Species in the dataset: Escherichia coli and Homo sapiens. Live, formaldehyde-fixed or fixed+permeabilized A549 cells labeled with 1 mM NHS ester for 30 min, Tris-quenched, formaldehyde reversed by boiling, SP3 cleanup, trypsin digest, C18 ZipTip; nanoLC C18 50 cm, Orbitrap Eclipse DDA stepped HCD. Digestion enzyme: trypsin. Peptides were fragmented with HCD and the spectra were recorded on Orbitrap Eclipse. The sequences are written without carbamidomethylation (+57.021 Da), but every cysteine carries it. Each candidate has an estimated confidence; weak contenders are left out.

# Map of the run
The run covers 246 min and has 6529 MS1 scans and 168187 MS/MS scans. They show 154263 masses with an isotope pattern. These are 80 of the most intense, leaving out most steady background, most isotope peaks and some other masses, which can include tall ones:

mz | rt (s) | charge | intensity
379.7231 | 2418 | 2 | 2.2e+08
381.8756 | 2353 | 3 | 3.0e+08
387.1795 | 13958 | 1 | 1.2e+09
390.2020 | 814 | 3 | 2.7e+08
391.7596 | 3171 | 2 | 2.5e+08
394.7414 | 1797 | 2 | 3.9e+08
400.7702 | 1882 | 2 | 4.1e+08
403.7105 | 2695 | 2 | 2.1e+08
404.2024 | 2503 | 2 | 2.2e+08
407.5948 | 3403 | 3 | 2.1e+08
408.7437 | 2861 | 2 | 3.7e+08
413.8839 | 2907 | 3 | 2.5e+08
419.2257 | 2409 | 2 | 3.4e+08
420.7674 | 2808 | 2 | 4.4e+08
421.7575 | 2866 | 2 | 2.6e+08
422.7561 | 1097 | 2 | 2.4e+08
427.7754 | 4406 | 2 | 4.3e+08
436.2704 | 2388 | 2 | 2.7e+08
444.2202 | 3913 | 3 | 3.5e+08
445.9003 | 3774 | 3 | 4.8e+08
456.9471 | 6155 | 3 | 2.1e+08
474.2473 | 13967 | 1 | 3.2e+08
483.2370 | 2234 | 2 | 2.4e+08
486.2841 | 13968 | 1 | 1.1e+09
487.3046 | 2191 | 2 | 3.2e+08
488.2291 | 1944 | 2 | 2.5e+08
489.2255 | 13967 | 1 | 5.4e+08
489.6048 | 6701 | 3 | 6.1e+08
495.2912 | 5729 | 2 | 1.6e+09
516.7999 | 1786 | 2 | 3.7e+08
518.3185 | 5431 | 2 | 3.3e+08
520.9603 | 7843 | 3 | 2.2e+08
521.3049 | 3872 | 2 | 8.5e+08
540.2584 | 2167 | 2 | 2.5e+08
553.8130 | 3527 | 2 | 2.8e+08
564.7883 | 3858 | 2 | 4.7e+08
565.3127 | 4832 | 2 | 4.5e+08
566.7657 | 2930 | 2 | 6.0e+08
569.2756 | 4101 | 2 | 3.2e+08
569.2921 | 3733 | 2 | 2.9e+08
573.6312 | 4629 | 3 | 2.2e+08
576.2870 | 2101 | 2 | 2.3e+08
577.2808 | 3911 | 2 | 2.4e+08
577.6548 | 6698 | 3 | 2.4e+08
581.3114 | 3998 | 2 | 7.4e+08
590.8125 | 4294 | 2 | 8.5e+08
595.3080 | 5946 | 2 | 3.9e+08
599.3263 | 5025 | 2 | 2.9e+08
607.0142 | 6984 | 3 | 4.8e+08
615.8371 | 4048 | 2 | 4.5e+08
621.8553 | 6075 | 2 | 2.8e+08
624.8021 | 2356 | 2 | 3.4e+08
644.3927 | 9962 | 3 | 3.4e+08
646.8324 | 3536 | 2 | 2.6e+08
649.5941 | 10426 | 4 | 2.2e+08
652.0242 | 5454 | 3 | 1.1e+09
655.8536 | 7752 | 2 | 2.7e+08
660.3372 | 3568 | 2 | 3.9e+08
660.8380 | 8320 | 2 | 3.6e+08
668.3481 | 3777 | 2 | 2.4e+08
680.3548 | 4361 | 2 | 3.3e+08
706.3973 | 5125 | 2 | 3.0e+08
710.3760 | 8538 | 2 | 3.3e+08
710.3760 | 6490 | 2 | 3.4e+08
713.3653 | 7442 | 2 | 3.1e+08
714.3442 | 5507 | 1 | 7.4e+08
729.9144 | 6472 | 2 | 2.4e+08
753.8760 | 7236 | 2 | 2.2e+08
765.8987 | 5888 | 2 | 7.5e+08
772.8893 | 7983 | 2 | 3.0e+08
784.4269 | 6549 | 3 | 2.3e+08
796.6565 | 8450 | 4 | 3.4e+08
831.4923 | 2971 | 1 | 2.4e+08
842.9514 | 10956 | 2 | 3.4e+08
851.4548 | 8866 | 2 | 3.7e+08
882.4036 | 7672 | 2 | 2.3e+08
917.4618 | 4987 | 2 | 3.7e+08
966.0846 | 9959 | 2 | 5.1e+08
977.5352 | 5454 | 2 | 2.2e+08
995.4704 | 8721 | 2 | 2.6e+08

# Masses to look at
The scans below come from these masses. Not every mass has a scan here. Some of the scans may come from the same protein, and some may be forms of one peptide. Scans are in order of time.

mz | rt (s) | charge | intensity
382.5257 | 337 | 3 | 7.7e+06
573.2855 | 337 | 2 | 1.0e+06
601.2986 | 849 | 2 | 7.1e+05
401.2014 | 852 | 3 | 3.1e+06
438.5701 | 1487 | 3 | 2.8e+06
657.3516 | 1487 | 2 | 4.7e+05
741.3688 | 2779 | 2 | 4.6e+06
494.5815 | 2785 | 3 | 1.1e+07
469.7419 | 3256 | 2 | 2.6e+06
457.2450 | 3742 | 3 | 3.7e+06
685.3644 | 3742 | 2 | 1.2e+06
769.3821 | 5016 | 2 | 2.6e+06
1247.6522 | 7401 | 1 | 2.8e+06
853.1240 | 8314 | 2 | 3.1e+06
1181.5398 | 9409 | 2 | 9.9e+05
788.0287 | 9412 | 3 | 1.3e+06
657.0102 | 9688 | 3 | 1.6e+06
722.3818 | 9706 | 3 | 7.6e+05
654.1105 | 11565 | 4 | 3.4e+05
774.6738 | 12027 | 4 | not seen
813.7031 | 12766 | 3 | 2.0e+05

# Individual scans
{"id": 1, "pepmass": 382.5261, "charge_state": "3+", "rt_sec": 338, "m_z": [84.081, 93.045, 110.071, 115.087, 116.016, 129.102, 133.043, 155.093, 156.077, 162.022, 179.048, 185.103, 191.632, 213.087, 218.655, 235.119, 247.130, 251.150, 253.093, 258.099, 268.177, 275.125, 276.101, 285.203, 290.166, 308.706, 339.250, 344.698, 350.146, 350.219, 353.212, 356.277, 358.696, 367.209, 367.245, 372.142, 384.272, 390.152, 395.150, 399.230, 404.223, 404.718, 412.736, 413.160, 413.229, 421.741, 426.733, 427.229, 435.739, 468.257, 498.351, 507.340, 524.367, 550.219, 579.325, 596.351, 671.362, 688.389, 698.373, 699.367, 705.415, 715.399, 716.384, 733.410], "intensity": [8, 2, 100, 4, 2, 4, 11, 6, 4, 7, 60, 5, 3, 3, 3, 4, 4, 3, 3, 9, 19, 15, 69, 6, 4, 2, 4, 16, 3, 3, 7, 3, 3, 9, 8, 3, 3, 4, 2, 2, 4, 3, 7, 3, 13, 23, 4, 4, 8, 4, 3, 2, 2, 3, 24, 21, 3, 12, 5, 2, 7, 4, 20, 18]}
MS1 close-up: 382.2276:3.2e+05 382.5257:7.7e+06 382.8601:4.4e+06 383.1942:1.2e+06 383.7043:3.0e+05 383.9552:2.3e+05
Match: KRVPDHHPC
Chance of being right: 99%
Fragment matches: K-NH3 immonium at 84.081, H immonium at 110.071, C(cam) immonium at 133.043, y1 at 179.048, PD internal at 213.087, HP internal at 235.119, HH-CO internal at 247.130, DH internal at 253.093, b2-NH3 at 268.177, HH internal at 275.125, y2 at 276.101, b2 at 285.203, b5-NH3++ at 290.166, PDH internal at 350.146, a3 at 356.277, b6-NH3++ at 358.696, b6++ at 367.209, b3-NH3 at 367.245, b3 at 384.272, DHH internal at 390.152, y3-H2O at 395.150, y3 at 413.160, b7-H2O++ at 426.733, b7-NH3++ at 427.229, b7++ at 435.739, RVPD internal at 468.257, y4 at 550.219, b5-NH3 at 579.325, b5 at 596.351, a6 at 705.415, b6-H2O at 715.399, b6-NH3 at 716.384, b6 at 733.410

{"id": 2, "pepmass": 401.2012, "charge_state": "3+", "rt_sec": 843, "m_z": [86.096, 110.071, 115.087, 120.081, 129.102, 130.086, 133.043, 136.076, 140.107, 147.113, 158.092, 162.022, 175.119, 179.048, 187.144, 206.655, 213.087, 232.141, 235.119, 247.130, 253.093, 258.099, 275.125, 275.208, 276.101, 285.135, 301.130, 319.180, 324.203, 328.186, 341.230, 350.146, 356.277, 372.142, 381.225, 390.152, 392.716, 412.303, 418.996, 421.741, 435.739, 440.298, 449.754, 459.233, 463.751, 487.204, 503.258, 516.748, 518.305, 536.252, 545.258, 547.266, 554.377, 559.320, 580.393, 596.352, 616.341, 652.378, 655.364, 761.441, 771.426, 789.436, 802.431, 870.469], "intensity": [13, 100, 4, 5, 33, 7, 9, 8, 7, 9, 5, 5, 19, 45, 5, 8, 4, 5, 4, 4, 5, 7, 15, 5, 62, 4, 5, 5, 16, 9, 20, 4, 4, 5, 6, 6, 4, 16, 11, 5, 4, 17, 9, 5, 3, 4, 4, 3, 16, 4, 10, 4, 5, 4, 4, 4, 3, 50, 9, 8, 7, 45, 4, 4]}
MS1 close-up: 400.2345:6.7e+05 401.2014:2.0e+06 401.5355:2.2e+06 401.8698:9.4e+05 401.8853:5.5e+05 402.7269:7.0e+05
Relative to scan 1, the neutral mass is about 56.03 Da heavier. Recurring here: that scan's y1 and y2. Moved by the same mass, divided by the ion's charge: scan 1's b2 to 341.230, b3 to 440.298, b5 to 652.378, b6 to 789.436, b7++ to 463.751.
Match: K[Propionyl]RVPDHHPC
Chance of being right: 70%
Alternatives: [Propionyl]-KRVPDHHPC (prob. 15%)
Too few site-determining ions to place the modification firmly.
Fragment matches under the best match: H immonium at 110.071, C(cam) immonium at 133.043, y1 at 179.048, PD internal at 213.087, HP internal at 235.119, HH-CO internal at 247.130, DH internal at 253.093, HH internal at 275.125, y2 at 276.101, b2-NH3 at 324.203, b2 at 341.230, PDH internal at 350.146, DHH internal at 390.152, a3 at 412.303, b3 at 440.298, b7++ at 463.751, PDHH internal at 487.204, b5 at 652.378, a6 at 761.441, b6-H2O at 771.426, b6 at 789.436

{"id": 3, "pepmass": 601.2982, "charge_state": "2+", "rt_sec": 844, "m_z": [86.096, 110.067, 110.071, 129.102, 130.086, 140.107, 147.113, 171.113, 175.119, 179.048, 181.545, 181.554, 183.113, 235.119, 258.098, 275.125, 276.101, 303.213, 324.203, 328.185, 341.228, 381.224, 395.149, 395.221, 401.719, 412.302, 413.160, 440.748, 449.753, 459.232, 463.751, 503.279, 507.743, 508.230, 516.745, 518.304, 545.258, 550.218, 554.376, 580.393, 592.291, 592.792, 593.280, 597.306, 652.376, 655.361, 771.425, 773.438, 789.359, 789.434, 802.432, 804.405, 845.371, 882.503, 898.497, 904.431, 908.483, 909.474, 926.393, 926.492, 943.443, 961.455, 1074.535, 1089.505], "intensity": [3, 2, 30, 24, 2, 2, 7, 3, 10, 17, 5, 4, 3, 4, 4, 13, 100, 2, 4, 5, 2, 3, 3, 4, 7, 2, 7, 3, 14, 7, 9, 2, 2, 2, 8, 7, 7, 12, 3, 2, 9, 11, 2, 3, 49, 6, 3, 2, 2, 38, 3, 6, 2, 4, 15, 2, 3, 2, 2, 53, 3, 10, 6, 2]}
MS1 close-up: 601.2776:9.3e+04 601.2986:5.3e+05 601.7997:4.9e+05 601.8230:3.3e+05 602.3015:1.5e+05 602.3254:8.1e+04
Compared with scan 1, this peptide measures about 56.03 Da heavier. Shared peaks include scan 1's y1, y2, y3 and y4. Moved by the same mass, divided by the ion's charge: that scan's b2 to 341.228, b5 to 652.376, b6 to 789.434, b6++ to 395.221, b7++ to 463.751.
Match: K[Propionyl]RVPDHHPC
Chance of being right: 75%
Fragment matches: H immonium at 110.071, y1 at 179.048, HP internal at 235.119, HH internal at 275.125, y2 at 276.101, b2-NH3 at 324.203, b2 at 341.228, y3-H2O at 395.149, b6++ at 395.221, a3 at 412.302, y3 at 413.160, b7++ at 463.751, y4 at 550.218, prec-H2O++ at 592.291, prec-H2O++ isotope at 592.792, b5 at 652.376, b6-H2O at 771.425, b6 at 789.434, a7 at 898.497, b7-H2O at 908.483, b7-NH3 at 909.474, b7 at 926.492

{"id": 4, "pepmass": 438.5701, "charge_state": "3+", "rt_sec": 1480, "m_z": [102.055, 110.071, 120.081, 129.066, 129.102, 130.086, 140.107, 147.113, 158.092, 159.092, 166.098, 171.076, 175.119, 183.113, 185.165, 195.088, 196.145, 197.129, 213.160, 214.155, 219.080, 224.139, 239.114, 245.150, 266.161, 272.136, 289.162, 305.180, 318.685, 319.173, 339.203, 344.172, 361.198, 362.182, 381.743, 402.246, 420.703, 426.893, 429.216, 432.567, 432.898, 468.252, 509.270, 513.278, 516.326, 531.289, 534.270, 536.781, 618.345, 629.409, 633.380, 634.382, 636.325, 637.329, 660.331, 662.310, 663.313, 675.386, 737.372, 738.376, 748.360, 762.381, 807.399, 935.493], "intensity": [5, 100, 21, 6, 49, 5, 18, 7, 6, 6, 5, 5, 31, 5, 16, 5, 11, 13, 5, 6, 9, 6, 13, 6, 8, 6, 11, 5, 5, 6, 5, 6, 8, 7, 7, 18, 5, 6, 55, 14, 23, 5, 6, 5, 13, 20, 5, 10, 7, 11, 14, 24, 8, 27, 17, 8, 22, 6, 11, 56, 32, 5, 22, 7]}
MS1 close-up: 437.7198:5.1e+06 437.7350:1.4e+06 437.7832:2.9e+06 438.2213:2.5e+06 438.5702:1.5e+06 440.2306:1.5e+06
Match: QIHKFEELNR
Chance of being right: 99%
Fragment matches: E immonium at 102.055, H immonium at 110.071, F immonium at 120.081, y1-NH3 at 158.092, y1 at 175.119, a2 at 214.155, b2-H2O at 224.139, b4-H2O++ at 245.150, HK internal at 266.161, y2-NH3 at 272.136, y2 at 289.162, b5-H2O++ at 318.685, b5-NH3++ at 319.173, b3-H2O at 361.198, b3-NH3 at 362.182, y3 at 402.246, prec-H2O+++ at 432.567, prec-NH3+++ at 432.898, y7++ at 468.252, b8++ at 513.278, y4 at 531.289, y8++ at 536.781, y5 at 660.331, y6 at 807.399, y7 at 935.493

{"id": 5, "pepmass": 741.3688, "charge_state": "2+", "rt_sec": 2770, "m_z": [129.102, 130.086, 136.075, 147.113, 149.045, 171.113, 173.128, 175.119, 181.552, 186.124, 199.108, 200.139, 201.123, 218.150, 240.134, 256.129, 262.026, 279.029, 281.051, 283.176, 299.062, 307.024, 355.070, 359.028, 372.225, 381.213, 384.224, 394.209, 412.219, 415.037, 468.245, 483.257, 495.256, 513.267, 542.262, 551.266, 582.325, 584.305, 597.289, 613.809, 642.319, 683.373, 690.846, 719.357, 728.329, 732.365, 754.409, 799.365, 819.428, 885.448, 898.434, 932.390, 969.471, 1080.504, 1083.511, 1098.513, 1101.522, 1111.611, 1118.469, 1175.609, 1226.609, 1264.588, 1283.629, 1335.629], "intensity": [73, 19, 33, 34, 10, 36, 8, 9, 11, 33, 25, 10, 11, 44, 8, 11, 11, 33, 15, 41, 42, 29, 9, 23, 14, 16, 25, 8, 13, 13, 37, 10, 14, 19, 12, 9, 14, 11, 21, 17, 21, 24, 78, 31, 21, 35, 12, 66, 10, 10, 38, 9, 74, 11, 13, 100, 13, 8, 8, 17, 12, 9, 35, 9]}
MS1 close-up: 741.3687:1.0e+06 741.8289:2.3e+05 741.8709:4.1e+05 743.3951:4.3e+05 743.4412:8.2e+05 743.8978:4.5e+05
Match: TPGKEAVAMESYAK
Chance of being right: 99%
Fragment matches: y1-H2O at 129.102, y1-NH3 at 130.086, Y immonium at 136.075, y1 at 147.113, a2 at 171.113, GK internal at 186.124, b2 at 199.108, y2-H2O at 200.139, y2-NH3 at 201.123, y2 at 218.150, b3 at 256.129, PGK internal at 283.176, y3 at 381.213, b4 at 384.224, PGKE internal at 412.219, y4 at 468.245, PGKEA internal at 483.257, b5-H2O at 495.256, b5 at 513.267, b11-H2O++ at 542.262, b11++ at 551.266, PGKEAV internal at 582.325, b6 at 584.305, y5 at 597.289, y11++ at 613.809, y12++ at 642.319, b7 at 683.373, y13++ at 690.846, y6 at 728.329, prec-H2O++ at 732.365, b8 at 754.409, y7 at 799.365, b9 at 885.448, y8 at 898.434, y9 at 969.471, y10-H2O at 1080.504, b11-H2O at 1083.511, y10 at 1098.513, b11 at 1101.522, y11 at 1226.609, b12 at 1264.588, y12 at 1283.629, b13 at 1335.629

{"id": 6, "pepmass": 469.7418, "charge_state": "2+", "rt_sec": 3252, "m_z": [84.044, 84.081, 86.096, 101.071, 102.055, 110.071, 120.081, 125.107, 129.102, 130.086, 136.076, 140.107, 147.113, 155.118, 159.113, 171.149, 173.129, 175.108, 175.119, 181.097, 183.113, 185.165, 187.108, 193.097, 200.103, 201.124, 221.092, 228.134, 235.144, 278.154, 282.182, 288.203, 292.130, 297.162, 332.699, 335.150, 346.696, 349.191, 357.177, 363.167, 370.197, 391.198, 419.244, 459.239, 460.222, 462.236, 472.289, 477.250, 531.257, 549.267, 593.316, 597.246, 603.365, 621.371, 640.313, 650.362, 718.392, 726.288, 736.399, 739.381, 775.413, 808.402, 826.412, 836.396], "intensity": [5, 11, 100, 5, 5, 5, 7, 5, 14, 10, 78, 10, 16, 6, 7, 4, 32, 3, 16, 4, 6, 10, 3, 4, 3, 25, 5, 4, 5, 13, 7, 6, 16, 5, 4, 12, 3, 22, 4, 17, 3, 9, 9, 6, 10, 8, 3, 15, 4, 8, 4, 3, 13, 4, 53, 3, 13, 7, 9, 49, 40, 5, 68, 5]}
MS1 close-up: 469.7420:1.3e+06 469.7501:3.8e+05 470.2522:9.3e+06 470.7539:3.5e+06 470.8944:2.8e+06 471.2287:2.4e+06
Match: YGDK[Propionyl]MLR
Chance of being right: 75%
Fragment matches: L/I immonium at 86.096, Y immonium at 136.076, y1 at 175.119, a2 at 193.097, b2 at 221.092, y2 at 288.203, GDK[Propionyl] internal at 357.177, y3 at 419.244, y4 at 603.365, y5 at 718.392, y6 at 775.413

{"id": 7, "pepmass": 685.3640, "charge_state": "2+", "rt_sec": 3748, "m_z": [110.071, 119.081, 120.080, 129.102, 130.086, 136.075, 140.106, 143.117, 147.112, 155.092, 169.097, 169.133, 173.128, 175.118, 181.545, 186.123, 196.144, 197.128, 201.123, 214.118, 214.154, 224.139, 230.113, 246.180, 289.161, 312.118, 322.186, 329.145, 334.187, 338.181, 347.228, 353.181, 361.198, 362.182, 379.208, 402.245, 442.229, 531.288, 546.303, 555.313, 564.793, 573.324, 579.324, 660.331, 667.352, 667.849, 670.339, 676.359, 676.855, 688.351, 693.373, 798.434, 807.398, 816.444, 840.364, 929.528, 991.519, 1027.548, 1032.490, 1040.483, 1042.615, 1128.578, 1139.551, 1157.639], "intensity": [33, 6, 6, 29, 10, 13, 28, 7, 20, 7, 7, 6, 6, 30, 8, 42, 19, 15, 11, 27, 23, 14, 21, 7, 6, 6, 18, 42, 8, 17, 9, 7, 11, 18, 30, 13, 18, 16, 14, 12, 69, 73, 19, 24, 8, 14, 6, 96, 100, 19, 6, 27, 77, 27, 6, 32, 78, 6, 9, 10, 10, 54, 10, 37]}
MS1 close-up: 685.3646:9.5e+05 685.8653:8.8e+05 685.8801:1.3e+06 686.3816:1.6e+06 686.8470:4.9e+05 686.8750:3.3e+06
Compared with scan 4, this peptide measures about 56.02 Da heavier. Shared peaks include scan 4's y1, y2, y3, y4, y5 and y6. Moved by the same mass, divided by the ion's charge: scan 4's y7 to 991.519, y8++ to 564.793.
Match: QIHK[Propionyl]FEELNR
Chance of being right: 90%
Fragment matches: H immonium at 110.071, F immonium at 120.080, y1 at 175.118, a2 at 214.154, b2-H2O at 224.139, y2 at 289.161, HK[Propionyl] internal at 322.186, b3-H2O at 361.198, b3-NH3 at 362.182, b3 at 379.208, y3 at 402.245, y4 at 531.288, b4-NH3 at 546.303, y8++ at 564.793, y5 at 660.331, prec-H2O++ at 676.359, prec-NH3++ at 676.855, b5-NH3 at 693.373, y6 at 807.398, y7 at 991.519, y8 at 1128.578

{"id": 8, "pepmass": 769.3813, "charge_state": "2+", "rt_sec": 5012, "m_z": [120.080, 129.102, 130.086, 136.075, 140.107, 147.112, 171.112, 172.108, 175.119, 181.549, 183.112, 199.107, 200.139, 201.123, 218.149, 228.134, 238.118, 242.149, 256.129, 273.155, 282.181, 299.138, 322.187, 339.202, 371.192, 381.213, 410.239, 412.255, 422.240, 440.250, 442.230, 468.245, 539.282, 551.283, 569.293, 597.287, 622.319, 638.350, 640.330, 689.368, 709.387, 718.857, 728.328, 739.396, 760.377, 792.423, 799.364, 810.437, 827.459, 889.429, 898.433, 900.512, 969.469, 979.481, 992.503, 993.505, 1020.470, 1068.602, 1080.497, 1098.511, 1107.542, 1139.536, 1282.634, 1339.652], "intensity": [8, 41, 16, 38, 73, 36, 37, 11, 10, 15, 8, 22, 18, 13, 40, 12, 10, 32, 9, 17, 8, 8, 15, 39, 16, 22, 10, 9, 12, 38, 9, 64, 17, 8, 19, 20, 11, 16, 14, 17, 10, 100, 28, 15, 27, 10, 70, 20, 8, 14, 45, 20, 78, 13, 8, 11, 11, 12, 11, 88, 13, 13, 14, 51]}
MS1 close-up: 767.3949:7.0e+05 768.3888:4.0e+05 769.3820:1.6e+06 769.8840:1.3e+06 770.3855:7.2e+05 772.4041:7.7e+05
Against scan 5, the neutral mass is about 56.03 Da heavier. Recurring here: scan 5's y3, y4, y5, y6, y7, y8, y9 and y10. Moved by the same mass: scan 5's b4 to 440.250, b5 to 569.293, b6 to 640.330, b7 to 739.396, b8 to 810.437.
Match: TPGK[Propionyl]EAVAMESYAK
Chance of being right: 90%
Fragment matches: y1-H2O at 129.102, y1-NH3 at 130.086, Y immonium at 136.075, y1 at 147.112, a2 at 171.112, b2 at 199.107, y2-H2O at 200.139, y2-NH3 at 201.123, y2 at 218.149, a3 at 228.134, b3-H2O at 238.118, GK[Propionyl] internal at 242.149, b3 at 256.129, PGK[Propionyl] internal at 339.202, GK[Propionyl]E internal at 371.192, y3 at 381.213, a4 at 412.255, b4-H2O at 422.240, b4 at 440.250, GK[Propionyl]EA internal at 442.230, y4 at 468.245, PGK[Propionyl]EA internal at 539.282, b5-H2O at 551.283, b5 at 569.293, y5 at 597.287, b6-H2O at 622.319, PGK[Propionyl]EAV internal at 638.350, b6 at 640.330, y13++ at 718.857, y6 at 728.328, b7 at 739.396, prec-H2O++ at 760.377, b8-H2O at 792.423, y7 at 799.364, b8 at 810.437, y8 at 898.433, y9 at 969.469, y10-H2O at 1080.497, y10 at 1098.511, b11-H2O at 1139.536, y11 at 1282.634, y12 at 1339.652

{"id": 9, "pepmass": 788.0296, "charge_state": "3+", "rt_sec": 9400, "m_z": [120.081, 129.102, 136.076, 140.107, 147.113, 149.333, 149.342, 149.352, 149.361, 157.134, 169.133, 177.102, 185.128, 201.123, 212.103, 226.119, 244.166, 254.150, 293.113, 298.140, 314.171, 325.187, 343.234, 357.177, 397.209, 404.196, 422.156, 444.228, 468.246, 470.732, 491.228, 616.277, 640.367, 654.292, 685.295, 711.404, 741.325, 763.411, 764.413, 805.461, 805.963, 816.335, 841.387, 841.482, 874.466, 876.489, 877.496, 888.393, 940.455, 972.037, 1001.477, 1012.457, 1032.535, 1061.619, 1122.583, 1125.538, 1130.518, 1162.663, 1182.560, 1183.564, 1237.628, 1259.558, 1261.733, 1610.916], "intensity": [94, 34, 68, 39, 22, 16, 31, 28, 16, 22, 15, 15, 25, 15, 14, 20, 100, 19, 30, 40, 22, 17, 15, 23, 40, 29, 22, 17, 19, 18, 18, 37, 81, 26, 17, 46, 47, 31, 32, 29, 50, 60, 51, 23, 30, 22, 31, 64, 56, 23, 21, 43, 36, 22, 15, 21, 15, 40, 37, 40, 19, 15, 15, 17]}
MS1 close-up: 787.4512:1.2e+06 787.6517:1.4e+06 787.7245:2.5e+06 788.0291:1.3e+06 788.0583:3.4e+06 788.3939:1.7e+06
Match: MQK[Propionyl]GDPQVYEELFSYSCPK
Chance of being right: 80%
Fragment matches: F immonium at 120.081, y1-H2O at 129.102, Y immonium at 136.076, y1 at 147.113, y2 at 244.166, PQV internal at 325.187, K[Propionyl]GD internal at 357.177, y3 at 404.196, YEE internal at 422.156, b3 at 444.228, b8++ at 470.732, y4 at 491.228, b5 at 616.277, y5 at 654.292, y6 at 741.325, b7 at 841.387, y7 at 888.393, b8 at 940.455, y8 at 1001.477, y9 at 1130.518, y10 at 1259.558

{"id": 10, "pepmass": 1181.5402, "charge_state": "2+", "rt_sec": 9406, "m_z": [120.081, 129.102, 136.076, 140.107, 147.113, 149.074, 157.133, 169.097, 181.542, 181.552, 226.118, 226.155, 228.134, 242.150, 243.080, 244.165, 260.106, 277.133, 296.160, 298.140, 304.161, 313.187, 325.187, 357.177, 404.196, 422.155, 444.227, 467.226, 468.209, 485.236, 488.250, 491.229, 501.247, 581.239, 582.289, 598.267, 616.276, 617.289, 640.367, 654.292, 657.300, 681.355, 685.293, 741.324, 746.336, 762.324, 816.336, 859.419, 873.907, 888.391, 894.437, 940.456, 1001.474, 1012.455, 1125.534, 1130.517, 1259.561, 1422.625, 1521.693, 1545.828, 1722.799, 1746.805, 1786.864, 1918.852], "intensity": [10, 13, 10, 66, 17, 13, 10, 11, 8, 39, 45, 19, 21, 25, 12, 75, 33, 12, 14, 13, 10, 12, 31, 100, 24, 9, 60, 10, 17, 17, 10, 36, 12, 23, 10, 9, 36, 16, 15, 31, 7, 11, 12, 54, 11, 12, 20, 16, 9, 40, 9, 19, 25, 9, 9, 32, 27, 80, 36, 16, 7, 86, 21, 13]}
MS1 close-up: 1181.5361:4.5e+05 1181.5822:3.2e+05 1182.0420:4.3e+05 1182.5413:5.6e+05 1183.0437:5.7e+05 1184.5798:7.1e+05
Match: MQK[Propionyl]GDPQVYEELFSYSCPK
Chance of being right: 90%
Fragment matches: F immonium at 120.081, y1-H2O at 129.102, Y immonium at 136.076, y1 at 147.113, PQ internal at 226.118, y2-H2O at 226.155, QV internal at 228.134, K[Propionyl]G internal at 242.150, b2-NH3 at 243.080, y2 at 244.165, b2 at 260.106, QK[Propionyl] internal at 313.187, PQV internal at 325.187, K[Propionyl]GD internal at 357.177, y3 at 404.196, YEE internal at 422.155, b3 at 444.227, QK[Propionyl]GD internal at 485.236, PQVY internal at 488.250, y4 at 491.229, b4 at 501.247, b5-H2O at 598.267, b5 at 616.276, PQVYE internal at 617.289, y5 at 654.292, y6 at 741.324, PQVYEE internal at 746.336, y14++ at 873.907, y7 at 888.391, b8 at 940.456, y8 at 1001.474, y9 at 1130.517, y10 at 1259.561, y11 at 1422.625, y12 at 1521.693, y14 at 1746.805, y16 at 1918.852

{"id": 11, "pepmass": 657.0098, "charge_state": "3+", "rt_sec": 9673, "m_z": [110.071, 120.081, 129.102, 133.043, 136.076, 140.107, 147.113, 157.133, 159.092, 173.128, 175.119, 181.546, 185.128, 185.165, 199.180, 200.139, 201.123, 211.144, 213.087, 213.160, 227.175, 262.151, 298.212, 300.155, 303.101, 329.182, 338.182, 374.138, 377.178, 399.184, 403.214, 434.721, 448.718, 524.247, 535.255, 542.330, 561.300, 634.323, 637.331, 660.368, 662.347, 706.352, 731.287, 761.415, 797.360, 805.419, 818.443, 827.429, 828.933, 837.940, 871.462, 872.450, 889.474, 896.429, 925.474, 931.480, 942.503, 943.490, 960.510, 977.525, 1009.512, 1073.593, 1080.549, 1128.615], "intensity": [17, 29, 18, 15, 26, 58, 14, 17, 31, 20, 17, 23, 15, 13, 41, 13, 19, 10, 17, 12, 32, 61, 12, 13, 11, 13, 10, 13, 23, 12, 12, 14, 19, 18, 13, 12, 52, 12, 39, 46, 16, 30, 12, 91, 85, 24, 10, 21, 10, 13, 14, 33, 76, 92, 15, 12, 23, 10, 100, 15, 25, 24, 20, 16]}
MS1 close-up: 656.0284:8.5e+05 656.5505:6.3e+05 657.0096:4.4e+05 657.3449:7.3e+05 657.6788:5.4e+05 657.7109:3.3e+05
Match: SLHDALCVLAQTVK[Propionyl]DSR
Chance of being right: 90%
Fragment matches: H immonium at 110.071, C(cam) immonium at 133.043, AL-CO internal at 157.133, a2 at 173.128, y1 at 175.119, AL internal at 185.128, VL-CO internal at 185.165, b2 at 201.123, VL internal at 213.160, y2 at 262.151, K[Propionyl]D internal at 300.155, QTV internal at 329.182, b3 at 338.182, y3 at 377.178, b7++ at 399.184, b8++ at 448.718, b5 at 524.247, y4 at 561.300, b6 at 637.331, y5 at 660.368, y6 at 761.415, b7 at 797.360, y7-H2O at 871.462, y7-NH3 at 872.450, y7 at 889.474, b8 at 896.429, y8-H2O at 942.503, y8-NH3 at 943.490, y8 at 960.510, b9 at 1009.512, y9 at 1073.593, b10 at 1080.549

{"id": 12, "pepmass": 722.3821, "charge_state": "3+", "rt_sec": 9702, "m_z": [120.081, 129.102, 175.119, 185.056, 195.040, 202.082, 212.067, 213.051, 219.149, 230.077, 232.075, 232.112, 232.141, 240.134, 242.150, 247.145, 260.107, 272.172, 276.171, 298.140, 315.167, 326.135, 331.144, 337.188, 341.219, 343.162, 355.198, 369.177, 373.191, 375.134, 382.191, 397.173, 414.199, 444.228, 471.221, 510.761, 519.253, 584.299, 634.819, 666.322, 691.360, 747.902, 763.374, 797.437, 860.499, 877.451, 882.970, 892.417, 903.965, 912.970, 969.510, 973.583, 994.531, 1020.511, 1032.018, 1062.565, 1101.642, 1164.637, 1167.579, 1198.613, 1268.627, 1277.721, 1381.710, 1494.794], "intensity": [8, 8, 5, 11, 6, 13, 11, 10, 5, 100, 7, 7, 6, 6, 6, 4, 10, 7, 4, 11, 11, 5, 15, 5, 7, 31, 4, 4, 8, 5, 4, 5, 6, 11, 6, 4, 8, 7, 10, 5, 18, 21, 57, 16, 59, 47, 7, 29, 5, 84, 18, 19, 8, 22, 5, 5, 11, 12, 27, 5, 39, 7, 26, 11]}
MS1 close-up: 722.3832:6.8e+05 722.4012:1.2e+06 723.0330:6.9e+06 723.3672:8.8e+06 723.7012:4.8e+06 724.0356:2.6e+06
Match: EGTIGDMAILGITESFQVKR
Chance of being right: 90%
Fragment matches: F immonium at 120.081, y1 at 175.119, y16++ at 882.970, y8 at 994.531, y10 at 1164.637, y11 at 1277.721
Another precursor seems to contribute: DNIACVILTFKEPFGTEGR/3 at m/z 723.03, with b2 at 230.077, y2 at 232.141, b3 at 343.162, b4 at 414.199, y5 at 519.253, y6 at 666.322, y7 at 763.374, y8 at 892.417, y9 at 1020.511, y10 at 1167.579, y11 at 1268.627, y12 at 1381.710, y13 at 1494.794

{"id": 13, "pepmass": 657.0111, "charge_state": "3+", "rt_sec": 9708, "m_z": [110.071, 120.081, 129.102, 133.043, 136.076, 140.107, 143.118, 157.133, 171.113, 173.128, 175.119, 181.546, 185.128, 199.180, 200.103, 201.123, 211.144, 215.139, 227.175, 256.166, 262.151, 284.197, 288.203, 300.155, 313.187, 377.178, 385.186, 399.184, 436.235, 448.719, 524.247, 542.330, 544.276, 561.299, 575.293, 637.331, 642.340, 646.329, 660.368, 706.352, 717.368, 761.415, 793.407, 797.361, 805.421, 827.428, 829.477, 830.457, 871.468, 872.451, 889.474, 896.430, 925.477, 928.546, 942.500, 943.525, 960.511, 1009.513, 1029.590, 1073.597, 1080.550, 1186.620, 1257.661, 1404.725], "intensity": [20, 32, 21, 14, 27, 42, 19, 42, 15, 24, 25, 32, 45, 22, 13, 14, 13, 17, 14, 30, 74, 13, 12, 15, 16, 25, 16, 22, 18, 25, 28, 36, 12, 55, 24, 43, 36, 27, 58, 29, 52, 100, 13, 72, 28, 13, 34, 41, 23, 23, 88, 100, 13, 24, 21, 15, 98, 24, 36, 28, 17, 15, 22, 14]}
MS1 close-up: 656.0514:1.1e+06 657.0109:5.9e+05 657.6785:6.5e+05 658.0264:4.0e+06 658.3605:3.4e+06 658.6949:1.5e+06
The same precursor as scan 11. The peaks in common include that scan's y2, y3, y4, y5, y6, y7, y8 and y9.
Match: SLHDALCVLAQTVK[Propionyl]DSR
Chance of being right: 90%
Fragment matches: H immonium at 110.071, C(cam) immonium at 133.043, AL-CO internal at 157.133, a2 at 173.128, y1 at 175.119, AL internal at 185.128, AQ internal at 200.103, b2 at 201.123, y2 at 262.151, VK[Propionyl] internal at 284.197, K[Propionyl]D internal at 300.155, LAQ internal at 313.187, y3 at 377.178, b7++ at 399.184, y7-H2O++ at 436.235, b8++ at 448.719, b5 at 524.247, y4-NH3 at 544.276, y4 at 561.299, b6 at 637.331, b12-H2O++ at 646.329, y5 at 660.368, y6 at 761.415, b7 at 797.361, y7-H2O at 871.468, y7-NH3 at 872.451, y7 at 889.474, b8 at 896.430, y8-H2O at 942.500, y8 at 960.511, b9 at 1009.513, y9 at 1073.597, b10 at 1080.550

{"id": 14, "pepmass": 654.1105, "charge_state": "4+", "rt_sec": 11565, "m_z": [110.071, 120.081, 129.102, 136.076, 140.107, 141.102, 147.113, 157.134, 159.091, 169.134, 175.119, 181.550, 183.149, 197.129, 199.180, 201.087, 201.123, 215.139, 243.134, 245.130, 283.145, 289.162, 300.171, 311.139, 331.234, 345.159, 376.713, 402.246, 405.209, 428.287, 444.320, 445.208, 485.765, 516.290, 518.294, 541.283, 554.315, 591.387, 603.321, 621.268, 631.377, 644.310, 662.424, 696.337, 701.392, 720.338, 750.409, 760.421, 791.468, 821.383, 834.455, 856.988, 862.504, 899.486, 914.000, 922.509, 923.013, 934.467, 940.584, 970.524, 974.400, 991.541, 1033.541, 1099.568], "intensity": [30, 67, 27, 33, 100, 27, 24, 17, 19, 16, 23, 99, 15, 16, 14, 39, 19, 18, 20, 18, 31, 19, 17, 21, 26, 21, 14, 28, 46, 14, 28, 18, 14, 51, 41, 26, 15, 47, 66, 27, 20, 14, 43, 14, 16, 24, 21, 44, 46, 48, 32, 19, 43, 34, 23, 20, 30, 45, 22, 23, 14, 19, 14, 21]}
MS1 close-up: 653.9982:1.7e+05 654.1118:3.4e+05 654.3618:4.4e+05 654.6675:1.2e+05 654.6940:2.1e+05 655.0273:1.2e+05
Match: IWNVHSVLNVLHSLVDK[Propionyl]SNINR
Chance of being right: 40%
Fragment matches: H immonium at 110.071, W immonium at 159.091, y1 at 175.119, y2 at 289.162, b2 at 300.171, y3 at 402.246, y4 at 516.290, y5 at 603.321, b13++ at 750.409, b16++ at 914.000

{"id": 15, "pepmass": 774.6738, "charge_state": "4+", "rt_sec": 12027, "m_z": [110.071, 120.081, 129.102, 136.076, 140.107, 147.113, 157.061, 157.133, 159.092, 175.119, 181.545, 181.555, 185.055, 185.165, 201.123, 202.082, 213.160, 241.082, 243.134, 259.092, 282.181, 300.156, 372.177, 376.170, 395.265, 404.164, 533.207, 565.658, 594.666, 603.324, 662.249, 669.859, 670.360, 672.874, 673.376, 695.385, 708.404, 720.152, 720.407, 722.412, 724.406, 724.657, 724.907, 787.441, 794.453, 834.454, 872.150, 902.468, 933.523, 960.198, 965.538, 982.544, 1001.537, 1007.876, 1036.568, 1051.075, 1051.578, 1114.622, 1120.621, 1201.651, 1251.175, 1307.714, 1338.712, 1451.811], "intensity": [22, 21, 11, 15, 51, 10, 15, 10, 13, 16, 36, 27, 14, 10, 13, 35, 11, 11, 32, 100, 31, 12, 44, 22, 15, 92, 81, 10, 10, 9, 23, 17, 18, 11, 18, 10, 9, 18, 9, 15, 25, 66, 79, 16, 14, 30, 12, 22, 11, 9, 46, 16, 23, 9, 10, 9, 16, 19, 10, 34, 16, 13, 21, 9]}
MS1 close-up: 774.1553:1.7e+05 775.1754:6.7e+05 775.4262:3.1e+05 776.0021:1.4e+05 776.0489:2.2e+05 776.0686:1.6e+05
Match: SNPK[Propionyl]IWNVHSVLNVLHSLVDK[Propionyl]SNINR
Chance of being right: 40%
Fragment matches: H immonium at 110.071, W immonium at 159.092, y1 at 175.119, b2-NH3 at 185.055, b2 at 202.082, PK[Propionyl]I internal at 395.265, y5 at 603.324, y11++ at 669.859, y11++ isotope at 670.360, PK[Propionyl]IWN internal at 695.385, y24++++ at 724.406, y24++++ isotope at 724.657, y24++++ 2nd isotope at 724.907, y6 at 787.441, PK[Propionyl]IWNV internal at 794.453, y7 at 902.468, y24+++ at 965.538, y17++ at 982.544, y8 at 1001.537, y18++ at 1051.075, y18++ isotope at 1051.578, y9 at 1114.622, y10 at 1201.651, y11 at 1338.712

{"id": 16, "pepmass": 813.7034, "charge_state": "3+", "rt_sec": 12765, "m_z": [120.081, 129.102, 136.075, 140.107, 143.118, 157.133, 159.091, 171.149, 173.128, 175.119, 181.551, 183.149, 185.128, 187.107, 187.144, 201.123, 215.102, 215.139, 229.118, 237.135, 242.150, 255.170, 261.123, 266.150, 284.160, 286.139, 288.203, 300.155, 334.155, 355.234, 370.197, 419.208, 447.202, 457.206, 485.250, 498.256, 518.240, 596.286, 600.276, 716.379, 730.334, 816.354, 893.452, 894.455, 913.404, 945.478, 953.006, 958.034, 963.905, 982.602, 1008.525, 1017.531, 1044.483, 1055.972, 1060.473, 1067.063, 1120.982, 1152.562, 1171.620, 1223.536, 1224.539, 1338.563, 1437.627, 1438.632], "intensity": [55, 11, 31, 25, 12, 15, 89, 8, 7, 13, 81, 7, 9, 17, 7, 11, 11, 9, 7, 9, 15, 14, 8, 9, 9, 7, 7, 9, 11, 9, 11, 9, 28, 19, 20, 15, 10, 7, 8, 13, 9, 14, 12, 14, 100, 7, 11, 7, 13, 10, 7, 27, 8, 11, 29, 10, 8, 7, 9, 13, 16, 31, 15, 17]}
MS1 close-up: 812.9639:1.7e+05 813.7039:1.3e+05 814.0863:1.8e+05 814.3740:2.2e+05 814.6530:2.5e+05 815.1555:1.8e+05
Match: [Acetyl]-AFWAGGSPSVVDYFPSEDFYR
Chance of being right: 99%
Fragment matches: F immonium at 120.081, Y immonium at 136.075, W immonium at 159.091, y1 at 175.119, SV internal at 187.107, VD internal at 215.102, b2 at 261.123, PSV-H2O internal at 266.150, PSV internal at 284.160, FW internal at 334.155, a3 at 419.208, b3 at 447.202, y7++ at 457.206, y3 at 485.250, PSVVD internal at 498.256, b4 at 518.240, y4 at 600.276, y7 at 913.404, y8 at 1060.473, y9 at 1223.536, y9 isotope at 1224.539, y10 at 1338.563, y11 at 1437.627, y11 isotope at 1438.632

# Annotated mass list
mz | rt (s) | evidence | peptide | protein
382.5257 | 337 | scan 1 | KRVPDHHPC | CCT2
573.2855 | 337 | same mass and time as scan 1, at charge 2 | KRVPDHHPC | CCT2
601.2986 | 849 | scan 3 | K[Propionyl]RVPDHHPC (uncertain) | CCT2, if the peptide is right
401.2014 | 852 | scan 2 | K[Propionyl]RVPDHHPC (site uncertain) | CCT2
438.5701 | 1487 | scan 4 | QIHKFEELNR | EIF3L
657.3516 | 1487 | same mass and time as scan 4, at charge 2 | QIHKFEELNR | EIF3L
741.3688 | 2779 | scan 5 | TPGKEAVAMESYAK | CCT2
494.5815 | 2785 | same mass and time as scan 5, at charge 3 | TPGKEAVAMESYAK | CCT2
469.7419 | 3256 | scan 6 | YGDK[Propionyl]MLR (uncertain) | EIF3L, if the peptide is right
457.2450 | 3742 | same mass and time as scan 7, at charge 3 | QIHK[Propionyl]FEELNR | EIF3L
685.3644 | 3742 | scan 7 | QIHK[Propionyl]FEELNR | EIF3L
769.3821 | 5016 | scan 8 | TPGK[Propionyl]EAVAMESYAK | CCT2
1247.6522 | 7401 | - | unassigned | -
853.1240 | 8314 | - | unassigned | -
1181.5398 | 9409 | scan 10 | MQK[Propionyl]GDPQVYEELFSYSCPK | EIF3L
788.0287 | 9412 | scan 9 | MQK[Propionyl]GDPQVYEELFSYSCPK (uncertain) | EIF3L, if the peptide is right
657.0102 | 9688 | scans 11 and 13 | SLHDALCVLAQTVK[Propionyl]DSR | CCT2
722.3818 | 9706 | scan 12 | EGTIGDMAILGITESFQVKR | CCT2
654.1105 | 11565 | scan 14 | IWNVHSVLNVLHSLVDK[Propionyl]SNINR (only a guess) | EIF3L, if the peptide is right
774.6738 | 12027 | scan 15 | SNPK[Propionyl]IWNVHSVLNVLHSLVDK[Propionyl]SNINR (only a guess) | EIF3L, if the peptide is right
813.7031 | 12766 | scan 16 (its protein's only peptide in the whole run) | [Acetyl]-AFWAGGSPSVVDYFPSEDFYR | ATE1 (rests on one peptide)

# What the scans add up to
- Scans 1, 2, 5, 8, 11, 12 and 13: 4 peptides of T-complex protein 1 subunit beta (CCT2, P78371). These scans cover residues 389-405, 428-441, 482-501 and 527-535 of its 535 residues. Scan 3 may belong here too.
- Scans 4, 7 and 10: 2 peptides of Eukaryotic translation initiation factor 3 subunit L (EIF3L, Q9Y262). These scans cover residues 401-419 and 546-555 of its 564 residues. Scans 6, 9, 14 and 15 may belong here too.